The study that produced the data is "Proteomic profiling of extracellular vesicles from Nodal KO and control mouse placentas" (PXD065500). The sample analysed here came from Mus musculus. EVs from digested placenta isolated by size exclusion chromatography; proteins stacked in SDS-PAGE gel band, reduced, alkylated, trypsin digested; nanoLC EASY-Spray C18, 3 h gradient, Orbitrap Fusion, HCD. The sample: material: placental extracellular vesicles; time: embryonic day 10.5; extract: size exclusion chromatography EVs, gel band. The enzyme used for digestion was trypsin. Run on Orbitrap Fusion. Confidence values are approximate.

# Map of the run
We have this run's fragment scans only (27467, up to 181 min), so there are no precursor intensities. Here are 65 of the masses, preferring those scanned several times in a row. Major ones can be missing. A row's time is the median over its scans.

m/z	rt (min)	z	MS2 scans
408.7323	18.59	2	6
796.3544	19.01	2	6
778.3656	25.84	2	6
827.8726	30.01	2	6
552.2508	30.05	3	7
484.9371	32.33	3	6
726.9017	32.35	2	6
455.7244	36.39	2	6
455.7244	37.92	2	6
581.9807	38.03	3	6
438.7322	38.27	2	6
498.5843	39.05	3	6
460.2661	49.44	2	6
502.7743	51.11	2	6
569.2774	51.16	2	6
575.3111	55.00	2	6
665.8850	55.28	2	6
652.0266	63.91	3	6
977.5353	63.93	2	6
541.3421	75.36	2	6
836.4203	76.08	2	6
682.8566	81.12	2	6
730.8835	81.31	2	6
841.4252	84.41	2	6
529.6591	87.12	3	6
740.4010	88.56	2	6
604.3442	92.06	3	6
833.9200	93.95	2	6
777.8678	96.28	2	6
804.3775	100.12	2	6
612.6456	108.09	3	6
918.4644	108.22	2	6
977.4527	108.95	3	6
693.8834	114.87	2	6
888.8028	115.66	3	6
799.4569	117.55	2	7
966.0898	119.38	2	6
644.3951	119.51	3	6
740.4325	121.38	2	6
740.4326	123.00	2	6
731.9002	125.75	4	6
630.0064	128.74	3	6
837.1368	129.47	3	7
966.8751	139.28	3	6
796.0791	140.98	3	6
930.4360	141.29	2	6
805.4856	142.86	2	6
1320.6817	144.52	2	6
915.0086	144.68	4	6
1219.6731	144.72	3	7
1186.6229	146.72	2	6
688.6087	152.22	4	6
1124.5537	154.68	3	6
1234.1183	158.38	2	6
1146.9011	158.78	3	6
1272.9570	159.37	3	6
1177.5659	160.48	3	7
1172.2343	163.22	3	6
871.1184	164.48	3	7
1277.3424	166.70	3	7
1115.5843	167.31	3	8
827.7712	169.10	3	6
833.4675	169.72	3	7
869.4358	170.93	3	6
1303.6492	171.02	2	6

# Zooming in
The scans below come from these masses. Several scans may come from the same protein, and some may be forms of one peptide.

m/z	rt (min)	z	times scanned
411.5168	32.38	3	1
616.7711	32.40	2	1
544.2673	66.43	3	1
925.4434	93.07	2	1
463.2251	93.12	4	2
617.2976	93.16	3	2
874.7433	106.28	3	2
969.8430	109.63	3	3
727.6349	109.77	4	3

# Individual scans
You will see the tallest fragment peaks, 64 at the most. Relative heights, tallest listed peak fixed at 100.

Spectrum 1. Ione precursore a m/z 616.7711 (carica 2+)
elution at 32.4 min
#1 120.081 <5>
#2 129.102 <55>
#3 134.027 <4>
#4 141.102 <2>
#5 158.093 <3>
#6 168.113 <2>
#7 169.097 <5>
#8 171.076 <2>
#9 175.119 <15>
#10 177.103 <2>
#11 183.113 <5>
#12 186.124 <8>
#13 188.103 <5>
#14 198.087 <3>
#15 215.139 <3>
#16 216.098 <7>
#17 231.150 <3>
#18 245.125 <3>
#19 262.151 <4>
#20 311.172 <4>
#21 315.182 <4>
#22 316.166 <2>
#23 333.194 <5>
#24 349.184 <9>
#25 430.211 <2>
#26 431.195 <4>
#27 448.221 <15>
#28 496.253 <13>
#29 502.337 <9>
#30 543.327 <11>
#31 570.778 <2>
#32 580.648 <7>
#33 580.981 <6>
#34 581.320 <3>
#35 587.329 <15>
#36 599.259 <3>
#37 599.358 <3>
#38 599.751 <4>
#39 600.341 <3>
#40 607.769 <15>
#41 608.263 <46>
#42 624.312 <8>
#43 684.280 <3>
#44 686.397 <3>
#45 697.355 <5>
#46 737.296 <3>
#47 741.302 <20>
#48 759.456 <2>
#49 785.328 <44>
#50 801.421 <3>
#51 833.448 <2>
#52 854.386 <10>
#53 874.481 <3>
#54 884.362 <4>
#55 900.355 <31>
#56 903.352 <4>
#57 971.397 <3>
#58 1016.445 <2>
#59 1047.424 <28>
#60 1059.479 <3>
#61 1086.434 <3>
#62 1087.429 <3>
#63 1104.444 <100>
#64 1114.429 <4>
Interpretation: KGFDC[+58.0055]QFSSR
Certainty: 0.90
Protein: Alpha-mannosidase 2 (Man2a1, P27046)
Fragment ions: F immonium 120.081 | y1-NH3 158.093 | b2-H2O 168.113 | b2-NH3 169.097 | y1 175.119 | b2 186.124 | y2-NH3 245.125 | y2 262.151 | b3-H2O 315.182 | b3-NH3 316.166 | b3 333.194 | y3 349.184 | b4-H2O 430.211 | b4-NH3 431.195 | b4 448.221 | y4 496.253 | p-H2O(2+) 607.769 | p-NH3(2+) 608.263 | y5 624.312 | b6 737.296 | y6 785.328 | b7 884.362 | y7 900.355 | b8 971.397 | y8 1047.424 | y9-H2O 1086.434 | y9-NH3 1087.429 | y9 1104.444

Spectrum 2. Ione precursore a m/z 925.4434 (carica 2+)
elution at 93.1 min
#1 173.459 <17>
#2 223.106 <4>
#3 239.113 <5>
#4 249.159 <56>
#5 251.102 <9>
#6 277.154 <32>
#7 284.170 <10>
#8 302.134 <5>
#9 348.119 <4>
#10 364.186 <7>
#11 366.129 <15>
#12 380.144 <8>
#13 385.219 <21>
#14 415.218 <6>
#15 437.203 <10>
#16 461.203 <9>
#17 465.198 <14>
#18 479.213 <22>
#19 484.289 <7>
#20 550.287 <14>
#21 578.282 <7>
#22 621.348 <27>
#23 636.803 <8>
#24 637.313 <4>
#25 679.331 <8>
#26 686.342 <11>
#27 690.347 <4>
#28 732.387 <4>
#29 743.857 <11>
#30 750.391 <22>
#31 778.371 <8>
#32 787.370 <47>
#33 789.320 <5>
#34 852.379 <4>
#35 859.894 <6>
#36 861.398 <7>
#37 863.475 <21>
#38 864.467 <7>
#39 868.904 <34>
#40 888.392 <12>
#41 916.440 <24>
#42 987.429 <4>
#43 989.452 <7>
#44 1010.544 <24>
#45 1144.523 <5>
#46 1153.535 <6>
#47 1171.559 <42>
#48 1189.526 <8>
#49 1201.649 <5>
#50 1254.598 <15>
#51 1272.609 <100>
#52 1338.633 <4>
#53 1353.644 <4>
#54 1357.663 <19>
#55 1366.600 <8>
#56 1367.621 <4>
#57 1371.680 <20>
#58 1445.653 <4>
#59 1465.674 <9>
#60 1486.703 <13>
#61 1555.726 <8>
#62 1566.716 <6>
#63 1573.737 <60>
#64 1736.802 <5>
Interpretation: IYSDVTC[+58.0055]FLEHVTHK
Certainty: 0.90
Protein: Alpha-mannosidase 2 (Man2a1, P27046)
Fragment ions: internal-YS-CO 223.106 | internal-TH 239.113 | a2 249.159 | internal-YS 251.102 | b2 277.154 | y2 284.170 | internal-SDV 302.134 | internal-YSD-H2O 348.119 | b3 364.186 | internal-YSD 366.129 | y3 385.219 | b4-H2O 461.203 | internal-YSDV 465.198 | b4 479.213 | y4 484.289 | a5 550.287 | b5 578.282 | y5 621.348 | y10(2+) 636.803 | y10(2+)+i 637.313 | b6 679.331 | y11(2+) 686.342 | y6-H2O 732.387 | y12(2+) 743.857 | y6 750.391 | y13-H2O(2+) 778.371 | y13(2+) 787.370 | y14-H2O(2+) 859.894 | y7 863.475 | y7+i 864.467 | y14(2+) 868.904 | p-H2O(2+) 916.440 | y8 1010.544 | y9-H2O 1153.535 | y9 1171.559 | y10-H2O 1254.598 | y10 1272.609 | b11 1366.600 | b11+i 1367.621 | y11 1371.680 | b12 1465.674 | y12 1486.703 | y13-H2O 1555.726 | b13 1566.716 | y13 1573.737 | y14 1736.802

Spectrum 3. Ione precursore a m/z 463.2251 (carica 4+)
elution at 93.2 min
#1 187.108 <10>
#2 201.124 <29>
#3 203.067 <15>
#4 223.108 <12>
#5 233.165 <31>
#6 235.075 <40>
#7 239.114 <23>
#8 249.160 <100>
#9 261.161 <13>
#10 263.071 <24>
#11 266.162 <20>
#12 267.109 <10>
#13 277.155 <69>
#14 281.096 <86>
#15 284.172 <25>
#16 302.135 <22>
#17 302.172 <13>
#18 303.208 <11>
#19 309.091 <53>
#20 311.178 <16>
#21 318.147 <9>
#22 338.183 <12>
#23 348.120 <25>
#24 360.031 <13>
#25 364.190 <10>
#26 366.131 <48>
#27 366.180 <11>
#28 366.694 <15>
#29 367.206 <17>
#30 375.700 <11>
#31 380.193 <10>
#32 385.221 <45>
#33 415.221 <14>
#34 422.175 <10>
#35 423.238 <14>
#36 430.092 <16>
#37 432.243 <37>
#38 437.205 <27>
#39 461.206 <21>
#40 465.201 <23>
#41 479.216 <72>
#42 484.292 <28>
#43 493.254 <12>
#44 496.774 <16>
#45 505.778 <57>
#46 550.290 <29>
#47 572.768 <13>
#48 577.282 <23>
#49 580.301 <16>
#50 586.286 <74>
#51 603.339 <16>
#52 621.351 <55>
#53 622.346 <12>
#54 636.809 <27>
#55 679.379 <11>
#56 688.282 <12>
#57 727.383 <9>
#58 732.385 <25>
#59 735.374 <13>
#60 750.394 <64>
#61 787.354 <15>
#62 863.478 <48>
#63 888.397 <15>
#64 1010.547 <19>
Same neutral mass as scan 2, at another charge and at about the same time. The peaks in common include that scan's y2, y3, y4, y5, y6, y7, y8 and y10(2+).
Interpretation: IYSDVTC[+58.0055]FLEHVTHK
Certainty: 0.90
Protein: Alpha-mannosidase 2 (Man2a1, P27046)
Fragment ions: internal-VT 201.124 | internal-SD 203.067 | internal-FL-CO 233.165 | internal-TC[+58.0055]-CO 235.075 | internal-TH 239.114 | a2 249.160 | internal-FL 261.161 | internal-TC[+58.0055] 263.071 | y2-H2O 266.162 | internal-EH 267.109 | b2 277.155 | internal-C[+58.0055]F-CO 281.096 | y2 284.172 | internal-SDV 302.135 | y5-H2O(2+) 302.172 | internal-C[+58.0055]F 309.091 | y5(2+) 311.178 | internal-HVT 338.183 | internal-YSD-H2O 348.120 | b3 364.190 | internal-YSD 366.131 | internal-EHV 366.180 | y6-H2O(2+) 366.694 | y3-H2O 367.206 | y6(2+) 375.700 | internal-LEH 380.193 | y3 385.221 | internal-C[+58.0055]FL 422.175 | y7-H2O(2+) 423.238 | y7(2+) 432.243 | b4-H2O 461.206 | internal-YSDV 465.201 | b4 479.216 | y4 484.292 | y8-H2O(2+) 496.774 | y8(2+) 505.778 | y9-H2O(2+) 577.282 | y9(2+) 586.286 | y5-H2O 603.339 | y5 621.351 | y5+i 622.346 | y10(2+) 636.809 | y6-H2O 732.385 | y6 750.394 | y7 863.478 | y8 1010.547

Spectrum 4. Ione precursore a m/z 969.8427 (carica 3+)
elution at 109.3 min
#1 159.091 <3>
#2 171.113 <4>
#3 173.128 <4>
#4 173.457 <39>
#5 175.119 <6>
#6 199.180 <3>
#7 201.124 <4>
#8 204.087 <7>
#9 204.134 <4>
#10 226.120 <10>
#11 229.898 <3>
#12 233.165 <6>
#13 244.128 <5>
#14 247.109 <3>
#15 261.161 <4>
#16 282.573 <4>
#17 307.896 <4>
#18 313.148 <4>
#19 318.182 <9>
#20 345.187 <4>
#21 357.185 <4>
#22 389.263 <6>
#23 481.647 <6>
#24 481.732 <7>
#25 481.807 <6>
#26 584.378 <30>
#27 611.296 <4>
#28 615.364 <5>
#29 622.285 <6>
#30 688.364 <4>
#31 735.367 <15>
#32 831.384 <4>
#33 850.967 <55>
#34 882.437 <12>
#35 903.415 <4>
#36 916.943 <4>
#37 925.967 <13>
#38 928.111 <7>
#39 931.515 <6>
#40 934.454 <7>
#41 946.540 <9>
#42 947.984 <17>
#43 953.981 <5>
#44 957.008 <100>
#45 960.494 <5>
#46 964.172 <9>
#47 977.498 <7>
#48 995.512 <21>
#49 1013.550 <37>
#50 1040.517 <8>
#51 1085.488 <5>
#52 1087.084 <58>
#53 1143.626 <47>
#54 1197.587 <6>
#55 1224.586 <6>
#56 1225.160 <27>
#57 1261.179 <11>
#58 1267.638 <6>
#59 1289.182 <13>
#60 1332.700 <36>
Interpretation: DKSGAYLFLPDGQGQPYVSLRPPFVR
Certainty: 0.90
Protein: Alpha-mannosidase 2 (Man2a1, P27046)
Fragment ions: internal-SL-CO 173.128 | y1 175.119 | internal-SL 201.124 | b2-H2O 226.120 | internal-LF-CO 233.165 | b2 244.128 | internal-LF 261.161 | b3-H2O 313.148 | y5 615.364 | b6 622.285 | b7 735.367 | y15(2+) 850.967 | b8 882.437 | y25(3+) 931.515 | y17(2+) 957.008 | p-NH3(3+) 964.172 | b9 995.512 | y18(2+) 1013.550 | y19(2+) 1087.084 | y20(2+) 1143.626 | y21(2+) 1225.160 | y23(2+) 1289.182 | y24(2+) 1332.700

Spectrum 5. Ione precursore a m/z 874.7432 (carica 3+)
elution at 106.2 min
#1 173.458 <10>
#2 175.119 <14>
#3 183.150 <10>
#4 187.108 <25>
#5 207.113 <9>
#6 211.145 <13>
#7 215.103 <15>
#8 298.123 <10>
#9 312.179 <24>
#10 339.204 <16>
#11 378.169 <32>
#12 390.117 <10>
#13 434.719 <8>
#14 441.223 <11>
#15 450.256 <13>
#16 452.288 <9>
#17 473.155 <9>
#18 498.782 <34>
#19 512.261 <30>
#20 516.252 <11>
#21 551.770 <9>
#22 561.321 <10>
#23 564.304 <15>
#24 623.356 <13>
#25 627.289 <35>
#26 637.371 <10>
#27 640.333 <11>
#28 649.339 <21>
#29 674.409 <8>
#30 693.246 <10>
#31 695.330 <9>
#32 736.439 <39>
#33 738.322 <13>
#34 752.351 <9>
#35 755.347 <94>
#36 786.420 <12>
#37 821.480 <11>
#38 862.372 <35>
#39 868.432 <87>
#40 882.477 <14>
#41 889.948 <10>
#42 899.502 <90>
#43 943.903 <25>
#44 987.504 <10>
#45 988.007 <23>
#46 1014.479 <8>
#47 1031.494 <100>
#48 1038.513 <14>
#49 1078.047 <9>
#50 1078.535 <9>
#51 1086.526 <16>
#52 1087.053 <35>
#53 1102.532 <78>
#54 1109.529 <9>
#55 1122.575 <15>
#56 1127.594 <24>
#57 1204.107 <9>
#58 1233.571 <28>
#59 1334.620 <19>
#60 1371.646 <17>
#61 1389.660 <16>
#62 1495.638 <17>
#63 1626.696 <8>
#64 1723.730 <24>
Interpretation: LPLQANVYPMC[+58.0055]TMAYIQDAEHR
Certainty: 0.90
Protein: Alpha-mannosidase 2 (Man2a1, P27046)
Fragment ions: y1 175.119 | a2 183.150 | b2 211.145 | y2 312.179 | internal-PLQ 339.204 | internal-PMC[+58.0055] 390.117 | y7(2+) 434.719 | y3 441.223 | b4 452.288 | y4 512.261 | y8(2+) 516.252 | y9(2+) 551.770 | internal-PLQANV 623.356 | y5 627.289 | b6 637.371 | internal-PMC[+58.0055]TMA 693.246 | b7 736.439 | y6-NH3 738.322 | y6 755.347 | y14(2+) 862.372 | y7 868.432 | b8-NH3 882.477 | b8 899.502 | y15(2+) 943.903 | y8-NH3 1014.479 | y8 1031.494 | y9 1102.532 | b10 1127.594 | y10 1233.571 | y11 1334.620 | b12-H2O 1371.646 | b12 1389.660 | y12 1495.638 | y14 1723.730
Apparently also in the isolation window: DVYAPTPVHDDVQQSFFLAETLK (3+, m/z 874.10): b2 215.103 | b3 378.169 | y5 561.321 | y6 674.409 | y7 821.480

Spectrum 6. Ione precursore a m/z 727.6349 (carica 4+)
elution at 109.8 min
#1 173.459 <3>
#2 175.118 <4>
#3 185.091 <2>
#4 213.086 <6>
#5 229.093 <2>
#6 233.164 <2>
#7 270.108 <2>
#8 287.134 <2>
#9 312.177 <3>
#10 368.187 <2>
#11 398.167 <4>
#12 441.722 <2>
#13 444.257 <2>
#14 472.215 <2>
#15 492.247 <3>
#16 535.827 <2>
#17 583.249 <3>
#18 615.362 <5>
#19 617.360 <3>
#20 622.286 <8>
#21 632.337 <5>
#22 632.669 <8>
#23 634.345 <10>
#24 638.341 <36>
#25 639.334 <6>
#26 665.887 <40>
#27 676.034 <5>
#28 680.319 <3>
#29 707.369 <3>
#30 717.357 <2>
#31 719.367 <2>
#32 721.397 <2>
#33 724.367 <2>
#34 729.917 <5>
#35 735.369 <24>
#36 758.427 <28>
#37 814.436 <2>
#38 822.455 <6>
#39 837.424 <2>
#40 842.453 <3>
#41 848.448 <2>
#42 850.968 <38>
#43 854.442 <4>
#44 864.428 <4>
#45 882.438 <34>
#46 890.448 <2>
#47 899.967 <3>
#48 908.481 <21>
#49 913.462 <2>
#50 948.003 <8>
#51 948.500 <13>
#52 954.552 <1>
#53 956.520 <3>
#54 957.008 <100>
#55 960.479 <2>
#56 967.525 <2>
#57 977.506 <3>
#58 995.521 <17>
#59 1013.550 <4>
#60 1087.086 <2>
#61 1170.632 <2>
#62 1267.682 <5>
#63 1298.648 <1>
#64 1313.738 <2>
The same neutral mass as scan 4, in a different charge state and at about the same time. The peaks in common include that scan's b8, b9, y1, y5, y15(2+), y17(2+), y18(2+) and y19(2+).
Interpretation: DKSGAYLFLPDGQGQPYVSLRPPFVR
Certainty: 0.99
Protein: Alpha-mannosidase 2 (Man2a1, P27046)
Fragment ions: y1 175.118 | internal-PD-CO 185.091 | internal-PD 213.086 | internal-PDG 270.108 | b7(2+) 368.187 | internal-PDGQ 398.167 | b8(2+) 441.722 | y11(3+) 444.257 | y9(2+) 535.827 | internal-PDGQGQ 583.249 | y5 615.362 | y10(2+) 617.360 | b6 622.286 | y17(3+) 638.341 | y11(2+) 665.887 | y18(3+) 676.034 | a7 707.369 | b7-H2O 717.357 | y12-NH3(2+) 721.397 | y12(2+) 729.917 | b7 735.369 | y13(2+) 758.427 | y14(2+) 822.455 | y15-NH3(2+) 842.453 | y15(2+) 850.968 | a8 854.442 | b8-H2O 864.428 | b8 882.438 | y16-NH3(2+) 899.967 | y16(2+) 908.481 | y17-H2O(2+) 948.003 | y17-NH3(2+) 948.500 | y8-NH3 954.552 | y17(2+) 957.008 | a9 967.525 | b9-H2O 977.506 | b9 995.521 | y18(2+) 1013.550 | y19(2+) 1087.086 | y11-NH3 1313.738

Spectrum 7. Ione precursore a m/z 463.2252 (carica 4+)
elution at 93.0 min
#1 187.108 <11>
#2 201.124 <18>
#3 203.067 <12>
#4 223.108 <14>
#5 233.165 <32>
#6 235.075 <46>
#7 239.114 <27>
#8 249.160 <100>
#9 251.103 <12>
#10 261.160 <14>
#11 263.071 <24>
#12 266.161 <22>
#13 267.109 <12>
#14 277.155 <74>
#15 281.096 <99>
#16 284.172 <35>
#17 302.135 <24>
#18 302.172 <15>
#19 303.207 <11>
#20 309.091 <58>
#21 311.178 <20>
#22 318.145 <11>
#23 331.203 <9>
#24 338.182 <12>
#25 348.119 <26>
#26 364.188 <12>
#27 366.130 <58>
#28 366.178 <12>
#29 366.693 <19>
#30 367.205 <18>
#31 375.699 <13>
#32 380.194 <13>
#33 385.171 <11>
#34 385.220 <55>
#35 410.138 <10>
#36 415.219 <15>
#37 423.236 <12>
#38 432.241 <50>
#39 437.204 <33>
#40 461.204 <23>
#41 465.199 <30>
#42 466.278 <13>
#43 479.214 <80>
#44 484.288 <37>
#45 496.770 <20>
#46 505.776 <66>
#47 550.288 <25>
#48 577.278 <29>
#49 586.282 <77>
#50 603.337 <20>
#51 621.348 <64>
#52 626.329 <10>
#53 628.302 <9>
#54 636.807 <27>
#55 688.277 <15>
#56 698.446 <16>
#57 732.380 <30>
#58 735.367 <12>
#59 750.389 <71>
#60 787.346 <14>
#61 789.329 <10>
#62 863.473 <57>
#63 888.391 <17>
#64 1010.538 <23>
The same precursor as scan 3 and at about the same time. Shared peaks include scan 3's y6, y6(2+), y7, y7(2+), y8, y8(2+), y9(2+) and y10(2+).
Interpretation: IYSDVTC[+58.0055]FLEHVTHK
Certainty: 0.90
Protein: Alpha-mannosidase 2 (Man2a1, P27046)
Fragment ions: internal-VT 201.124 | internal-SD 203.067 | internal-YS-CO 223.108 | internal-FL-CO 233.165 | internal-TC[+58.0055]-CO 235.075 | internal-TH 239.114 | a2 249.160 | internal-YS 251.103 | internal-FL 261.160 | internal-TC[+58.0055] 263.071 | y2-H2O 266.161 | internal-EH 267.109 | b2 277.155 | internal-C[+58.0055]F-CO 281.096 | y2 284.172 | internal-SDV 302.135 | y5-H2O(2+) 302.172 | internal-C[+58.0055]F 309.091 | y5(2+) 311.178 | internal-HVT 338.182 | internal-YSD-H2O 348.119 | b3 364.188 | internal-YSD 366.130 | internal-EHV 366.178 | y6-H2O(2+) 366.693 | y3-H2O 367.205 | y6(2+) 375.699 | internal-LEH 380.194 | y3 385.220 | internal-TC[+58.0055]F 410.138 | y7-H2O(2+) 423.236 | y7(2+) 432.241 | b4-H2O 461.204 | internal-YSDV 465.199 | y4-H2O 466.278 | b4 479.214 | y4 484.288 | y8-H2O(2+) 496.770 | y8(2+) 505.776 | y9-H2O(2+) 577.278 | y9(2+) 586.282 | y5-H2O 603.337 | y5 621.348 | y10(2+) 636.807 | y6-H2O 732.380 | y6 750.389 | y7 863.473 | y8 1010.538

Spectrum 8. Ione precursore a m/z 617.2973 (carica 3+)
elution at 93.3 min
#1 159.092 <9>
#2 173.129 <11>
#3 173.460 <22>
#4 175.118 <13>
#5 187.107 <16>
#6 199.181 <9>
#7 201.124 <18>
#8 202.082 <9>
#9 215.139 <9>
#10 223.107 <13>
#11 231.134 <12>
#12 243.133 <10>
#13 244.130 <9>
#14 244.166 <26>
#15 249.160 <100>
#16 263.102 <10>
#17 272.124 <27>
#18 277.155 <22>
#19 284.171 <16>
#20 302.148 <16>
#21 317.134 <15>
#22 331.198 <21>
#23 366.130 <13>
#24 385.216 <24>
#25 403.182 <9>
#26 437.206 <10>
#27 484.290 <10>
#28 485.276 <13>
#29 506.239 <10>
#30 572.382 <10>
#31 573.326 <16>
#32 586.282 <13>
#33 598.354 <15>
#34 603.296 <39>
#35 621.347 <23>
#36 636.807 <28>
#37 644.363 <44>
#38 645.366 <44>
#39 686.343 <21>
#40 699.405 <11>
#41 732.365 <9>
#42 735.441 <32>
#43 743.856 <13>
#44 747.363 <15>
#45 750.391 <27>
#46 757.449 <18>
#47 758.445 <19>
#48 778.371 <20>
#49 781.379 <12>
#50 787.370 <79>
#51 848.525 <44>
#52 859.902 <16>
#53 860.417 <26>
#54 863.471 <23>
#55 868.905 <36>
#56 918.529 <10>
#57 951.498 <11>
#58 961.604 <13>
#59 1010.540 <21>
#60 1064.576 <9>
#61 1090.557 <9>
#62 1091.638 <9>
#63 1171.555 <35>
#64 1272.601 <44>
The same neutral mass as scan 3, at another charge and at about the same time. Recurring here: that scan's y3, y4, y5, y6, y7, y8, y9(2+) and y10(2+).
Interpretation: IYSDVTC[+58.0055]FLEHVTHK
Certainty: 0.90
Protein: Alpha-mannosidase 2 (Man2a1, P27046)
Fragment ions: internal-VT-CO 173.129 | internal-VT 201.124 | internal-LE-CO 215.139 | internal-LE 243.133 | a2 249.160 | b2 277.155 | y2 284.171 | internal-YSD 366.130 | y3 385.216 | internal-SDVT 403.182 | y4 484.290 | y9(2+) 586.282 | y5 621.347 | y10(2+) 636.807 | y11(2+) 686.343 | y12(2+) 743.856 | y6 750.391 | y13-H2O(2+) 778.371 | y13(2+) 787.370 | y14-H2O(2+) 859.902 | y14-H2O(2+)+i 860.417 | y7 863.471 | y14(2+) 868.905 | y8 1010.540 | y9 1171.555 | y10 1272.601

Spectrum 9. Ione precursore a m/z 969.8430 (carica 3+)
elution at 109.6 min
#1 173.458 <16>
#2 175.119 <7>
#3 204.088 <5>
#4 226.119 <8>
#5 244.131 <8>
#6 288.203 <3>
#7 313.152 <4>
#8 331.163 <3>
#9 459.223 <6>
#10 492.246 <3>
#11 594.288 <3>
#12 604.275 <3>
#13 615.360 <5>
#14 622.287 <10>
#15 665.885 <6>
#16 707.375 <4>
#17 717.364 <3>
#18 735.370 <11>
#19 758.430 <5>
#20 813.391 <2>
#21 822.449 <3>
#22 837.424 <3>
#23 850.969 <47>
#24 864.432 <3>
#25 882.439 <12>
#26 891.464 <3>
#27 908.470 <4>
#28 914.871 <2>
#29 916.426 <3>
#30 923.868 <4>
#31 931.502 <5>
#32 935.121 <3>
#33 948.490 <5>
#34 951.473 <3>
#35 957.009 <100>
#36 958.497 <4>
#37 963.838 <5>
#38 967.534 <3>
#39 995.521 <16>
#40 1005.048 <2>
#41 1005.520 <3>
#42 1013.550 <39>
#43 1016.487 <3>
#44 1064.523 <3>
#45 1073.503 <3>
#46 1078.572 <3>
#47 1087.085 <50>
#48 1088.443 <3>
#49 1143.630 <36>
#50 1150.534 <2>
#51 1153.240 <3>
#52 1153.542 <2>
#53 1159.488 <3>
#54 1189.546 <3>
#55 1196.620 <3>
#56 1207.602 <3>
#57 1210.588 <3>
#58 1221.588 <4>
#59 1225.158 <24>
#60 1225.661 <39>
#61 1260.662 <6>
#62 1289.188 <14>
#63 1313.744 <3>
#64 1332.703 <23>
The same precursor as scan 4 and at about the same time. Recurring here: scan 4's y17(2+), y18(2+), y19(2+), y20(2+), y21(2+), y23(2+), y24(2+) and y25(3+).
Interpretation: DKSGAYLFLPDGQGQPYVSLRPPFVR
Certainty: 0.99
Protein: Alpha-mannosidase 2 (Man2a1, P27046)
Fragment ions: y1 175.119 | b2-H2O 226.119 | b2 244.131 | b3-H2O 313.152 | b3 331.163 | b5 459.223 | a6 594.288 | b6-H2O 604.275 | y5 615.360 | b6 622.287 | y11(2+) 665.885 | a7 707.375 | b7-H2O 717.364 | b7 735.370 | y13(2+) 758.430 | y14(2+) 822.449 | y15(2+) 850.969 | b8-H2O 864.432 | b8 882.439 | y25(3+) 931.502 | y17-NH3(2+) 948.490 | y17(2+) 957.009 | p-H2O(3+) 963.838 | a9 967.534 | b9 995.521 | y18-NH3(2+) 1005.048 | y18(2+) 1013.550 | y19-NH3(2+) 1078.572 | y19(2+) 1087.085 | y20(2+) 1143.630 | b11 1207.602 | y21(2+) 1225.158 | y21(2+)+i 1225.661 | y23(2+) 1289.188 | y11-NH3 1313.744 | y24(2+) 1332.703

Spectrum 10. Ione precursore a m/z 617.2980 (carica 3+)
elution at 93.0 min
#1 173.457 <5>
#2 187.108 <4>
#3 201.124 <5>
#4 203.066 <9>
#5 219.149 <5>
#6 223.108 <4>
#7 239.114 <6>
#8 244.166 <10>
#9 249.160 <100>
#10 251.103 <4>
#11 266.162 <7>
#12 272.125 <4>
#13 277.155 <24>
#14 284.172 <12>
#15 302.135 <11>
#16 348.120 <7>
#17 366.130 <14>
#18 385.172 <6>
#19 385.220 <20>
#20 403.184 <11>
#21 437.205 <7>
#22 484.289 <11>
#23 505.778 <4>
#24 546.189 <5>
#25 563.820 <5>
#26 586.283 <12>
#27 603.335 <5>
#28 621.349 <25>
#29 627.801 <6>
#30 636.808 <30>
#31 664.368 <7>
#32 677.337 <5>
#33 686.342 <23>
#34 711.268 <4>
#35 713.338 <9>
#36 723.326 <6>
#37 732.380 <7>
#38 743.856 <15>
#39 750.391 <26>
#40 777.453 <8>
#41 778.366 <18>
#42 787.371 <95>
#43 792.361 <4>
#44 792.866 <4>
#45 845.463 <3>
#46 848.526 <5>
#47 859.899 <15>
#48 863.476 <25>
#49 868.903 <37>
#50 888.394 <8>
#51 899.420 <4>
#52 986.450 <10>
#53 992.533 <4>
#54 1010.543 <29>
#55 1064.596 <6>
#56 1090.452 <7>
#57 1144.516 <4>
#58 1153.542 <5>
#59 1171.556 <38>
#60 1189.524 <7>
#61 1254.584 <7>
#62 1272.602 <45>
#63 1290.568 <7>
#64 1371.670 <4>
The same neutral mass as scan 2, in a different charge state and at about the same time. The peaks in common include scan 2's y9, y10, y10(2+), y11, y11(2+), y12(2+), y13(2+) and y14(2+).
Interpretation: IYSDVTC[+58.0055]FLEHVTHK
Certainty: 0.90
Protein: Alpha-mannosidase 2 (Man2a1, P27046)
Fragment ions: internal-VT 201.124 | internal-SD 203.066 | internal-YS-CO 223.108 | internal-TH 239.114 | a2 249.160 | internal-YS 251.103 | y2-H2O 266.162 | b2 277.155 | y2 284.172 | internal-SDV 302.135 | internal-YSD-H2O 348.120 | internal-YSD 366.130 | y3 385.220 | internal-SDVT 403.184 | y4 484.289 | y8(2+) 505.778 | y9(2+) 586.283 | y5-H2O 603.335 | y5 621.349 | y10-H2O(2+) 627.801 | y10(2+) 636.808 | y11-H2O(2+) 677.337 | y11(2+) 686.342 | y6-H2O 732.380 | y12(2+) 743.856 | y6 750.391 | y13-H2O(2+) 778.366 | y13(2+) 787.371 | y7-H2O 845.463 | y14-H2O(2+) 859.899 | y7 863.476 | y14(2+) 868.903 | y8-H2O 992.533 | y8 1010.543 | y9-H2O 1153.542 | y9 1171.556 | y10 1272.602 | y11 1371.670

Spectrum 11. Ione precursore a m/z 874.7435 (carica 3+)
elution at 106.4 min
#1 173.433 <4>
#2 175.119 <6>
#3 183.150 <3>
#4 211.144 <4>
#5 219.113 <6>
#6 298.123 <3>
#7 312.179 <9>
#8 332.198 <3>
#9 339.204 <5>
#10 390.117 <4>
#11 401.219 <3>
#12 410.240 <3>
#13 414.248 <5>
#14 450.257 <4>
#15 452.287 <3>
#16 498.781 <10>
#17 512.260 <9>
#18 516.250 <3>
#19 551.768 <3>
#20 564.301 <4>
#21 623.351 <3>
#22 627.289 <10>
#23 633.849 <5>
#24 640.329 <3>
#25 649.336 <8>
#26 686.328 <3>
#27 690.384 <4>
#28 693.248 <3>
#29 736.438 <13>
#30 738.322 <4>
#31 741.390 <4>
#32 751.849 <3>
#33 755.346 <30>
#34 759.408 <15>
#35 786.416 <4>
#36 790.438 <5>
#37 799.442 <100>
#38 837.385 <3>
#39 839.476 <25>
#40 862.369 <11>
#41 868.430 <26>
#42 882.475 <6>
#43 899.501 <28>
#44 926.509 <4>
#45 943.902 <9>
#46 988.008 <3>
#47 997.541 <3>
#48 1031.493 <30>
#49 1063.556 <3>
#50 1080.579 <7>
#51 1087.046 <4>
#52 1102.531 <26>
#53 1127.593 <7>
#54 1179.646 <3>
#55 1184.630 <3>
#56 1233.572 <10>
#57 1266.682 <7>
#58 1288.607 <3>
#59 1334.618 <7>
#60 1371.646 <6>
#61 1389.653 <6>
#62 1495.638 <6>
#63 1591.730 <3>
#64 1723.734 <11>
Same precursor as scan 5 and at about the same time. The peaks in common include scan 5's y9, y9(2+), y10, y11, y12, y14, y14(2+) and y15(2+).
Interpretation: LPLQANVYPMC[+58.0055]TMAYIQDAEHR
Certainty: 0.90
Protein: Alpha-mannosidase 2 (Man2a1, P27046)
Fragment ions: y1 175.119 | a2 183.150 | b2 211.144 | y2 312.179 | internal-PLQ 339.204 | internal-PMC[+58.0055] 390.117 | internal-PLQA 410.240 | b4 452.287 | y4 512.260 | y8(2+) 516.250 | y9(2+) 551.768 | internal-PLQANV 623.351 | y5 627.289 | internal-PMC[+58.0055]TMA 693.248 | b7 736.438 | y6-NH3 738.322 | y6 755.346 | y14(2+) 862.369 | y7 868.430 | b8-NH3 882.475 | b8 899.501 | y15(2+) 943.902 | y8 1031.493 | y9 1102.531 | b10 1127.593 | y10 1233.572 | b11 1288.607 | y11 1334.618 | b12-H2O 1371.646 | b12 1389.653 | y12 1495.638 | b14 1591.730 | y14 1723.734

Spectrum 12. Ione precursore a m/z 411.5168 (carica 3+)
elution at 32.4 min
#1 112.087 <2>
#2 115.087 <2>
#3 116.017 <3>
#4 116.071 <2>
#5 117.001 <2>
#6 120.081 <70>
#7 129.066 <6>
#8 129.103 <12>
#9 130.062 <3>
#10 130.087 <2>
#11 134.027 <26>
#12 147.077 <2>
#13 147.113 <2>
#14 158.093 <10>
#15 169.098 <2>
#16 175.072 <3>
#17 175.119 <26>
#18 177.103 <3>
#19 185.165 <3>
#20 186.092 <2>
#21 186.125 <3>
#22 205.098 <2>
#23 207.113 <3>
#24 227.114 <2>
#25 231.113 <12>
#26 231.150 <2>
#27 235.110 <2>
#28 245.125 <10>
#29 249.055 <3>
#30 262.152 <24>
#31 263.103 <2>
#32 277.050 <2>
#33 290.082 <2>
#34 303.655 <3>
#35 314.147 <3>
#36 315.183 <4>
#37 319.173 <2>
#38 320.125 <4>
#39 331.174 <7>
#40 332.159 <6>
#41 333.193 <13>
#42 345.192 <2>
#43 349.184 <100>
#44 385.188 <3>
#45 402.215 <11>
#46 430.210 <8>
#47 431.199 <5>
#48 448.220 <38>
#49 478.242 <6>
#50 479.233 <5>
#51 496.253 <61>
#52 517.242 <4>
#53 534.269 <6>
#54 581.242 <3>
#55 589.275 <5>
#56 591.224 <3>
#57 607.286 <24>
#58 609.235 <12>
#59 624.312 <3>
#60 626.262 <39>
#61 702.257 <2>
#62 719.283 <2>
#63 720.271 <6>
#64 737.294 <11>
The same neutral mass as scan 1, at another charge and at about the same time. Recurring here: scan 1's b3, b4, b6, y1, y2, y3, y4 and y5.
Interpretation: KGFDC[+58.0055]QFSSR
Certainty: 0.90
Protein: Alpha-mannosidase 2 (Man2a1, P27046)
Fragment ions: R-NH3 immonium 112.087 | F immonium 120.081 | internal-SS-CO 147.077 | y1-NH3 158.093 | b2-NH3 169.098 | internal-SS 175.072 | y1 175.119 | internal-GF-CO 177.103 | b2 186.125 | internal-GF 205.098 | internal-FS-CO 207.113 | internal-FS 235.110 | y2-NH3 245.125 | internal-DC[+58.0055]-CO 249.055 | y2 262.152 | internal-FD 263.103 | internal-DC[+58.0055] 277.050 | internal-C[+58.0055]Q 290.082 | y5-H2O(2+) 303.655 | b3-H2O 315.183 | internal-GFD 320.125 | y3-H2O 331.174 | y3-NH3 332.159 | b3 333.193 | y3 349.184 | b4-H2O 430.210 | b4-NH3 431.199 | b4 448.220 | y4-H2O 478.242 | y4 496.253 | a5 581.242 | b5-H2O 591.224 | y5-NH3 607.286 | b5 609.235 | y5 624.312 | b6-H2O 719.283 | b6-NH3 720.271 | b6 737.294

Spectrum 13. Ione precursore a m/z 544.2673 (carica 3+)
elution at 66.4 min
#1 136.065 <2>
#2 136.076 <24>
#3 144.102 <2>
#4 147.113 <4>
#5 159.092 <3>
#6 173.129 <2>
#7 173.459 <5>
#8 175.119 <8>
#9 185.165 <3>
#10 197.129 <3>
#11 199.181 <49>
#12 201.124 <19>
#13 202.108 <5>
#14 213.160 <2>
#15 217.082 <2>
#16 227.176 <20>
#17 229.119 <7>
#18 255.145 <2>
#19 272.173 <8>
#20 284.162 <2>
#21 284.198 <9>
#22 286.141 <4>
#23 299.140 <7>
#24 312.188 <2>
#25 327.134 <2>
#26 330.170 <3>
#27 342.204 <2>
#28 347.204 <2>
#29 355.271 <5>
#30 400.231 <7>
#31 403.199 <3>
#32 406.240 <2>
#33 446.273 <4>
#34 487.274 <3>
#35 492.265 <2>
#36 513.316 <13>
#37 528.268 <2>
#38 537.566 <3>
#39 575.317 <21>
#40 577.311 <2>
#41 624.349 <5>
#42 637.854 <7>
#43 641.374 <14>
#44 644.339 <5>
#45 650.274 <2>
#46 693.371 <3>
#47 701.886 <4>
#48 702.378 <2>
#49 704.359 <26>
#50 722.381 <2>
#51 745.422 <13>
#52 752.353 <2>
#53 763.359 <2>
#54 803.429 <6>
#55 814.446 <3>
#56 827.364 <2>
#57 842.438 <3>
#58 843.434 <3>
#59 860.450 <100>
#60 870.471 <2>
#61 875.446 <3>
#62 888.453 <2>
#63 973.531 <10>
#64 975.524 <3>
Interpretation: YYTDLNGYQIQPR
Certainty: 0.99
Protein: Alpha-mannosidase 2 (Man2a1, P27046)
Fragment ions: Y immonium 136.076 | y1 175.119 | y2-NH3 255.145 | y2 272.173 | a2 299.140 | b2 327.134 | internal-TDL 330.170 | y3 400.231 | y4 513.316 | y5-NH3 624.349 | y5 641.374 | b7 827.364

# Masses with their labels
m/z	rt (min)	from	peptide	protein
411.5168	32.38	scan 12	KGFDC[+58.0055]QFSSR	Man2a1
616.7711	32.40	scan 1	KGFDC[+58.0055]QFSSR	Man2a1
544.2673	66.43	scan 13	YYTDLNGYQIQPR	Man2a1
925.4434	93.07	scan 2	IYSDVTC[+58.0055]FLEHVTHK	Man2a1
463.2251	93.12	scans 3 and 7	IYSDVTC[+58.0055]FLEHVTHK	Man2a1
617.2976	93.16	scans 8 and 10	IYSDVTC[+58.0055]FLEHVTHK	Man2a1
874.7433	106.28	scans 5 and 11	LPLQANVYPMC[+58.0055]TMAYIQDAEHR	Man2a1
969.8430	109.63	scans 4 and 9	DKSGAYLFLPDGQGQPYVSLRPPFVR	Man2a1
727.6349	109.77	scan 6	DKSGAYLFLPDGQGQPYVSLRPPFVR	Man2a1

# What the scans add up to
- Scans 1, 2, 3, 4, 5, 6, 7, 8, 9, 10, 11, 12 and 13: 5 peptides of Alpha-mannosidase 2 (Man2a1, P27046). These scans cover residues 804-829, 835-849, 893-905, 911-932 and 1077-1086 of its 1150 residues.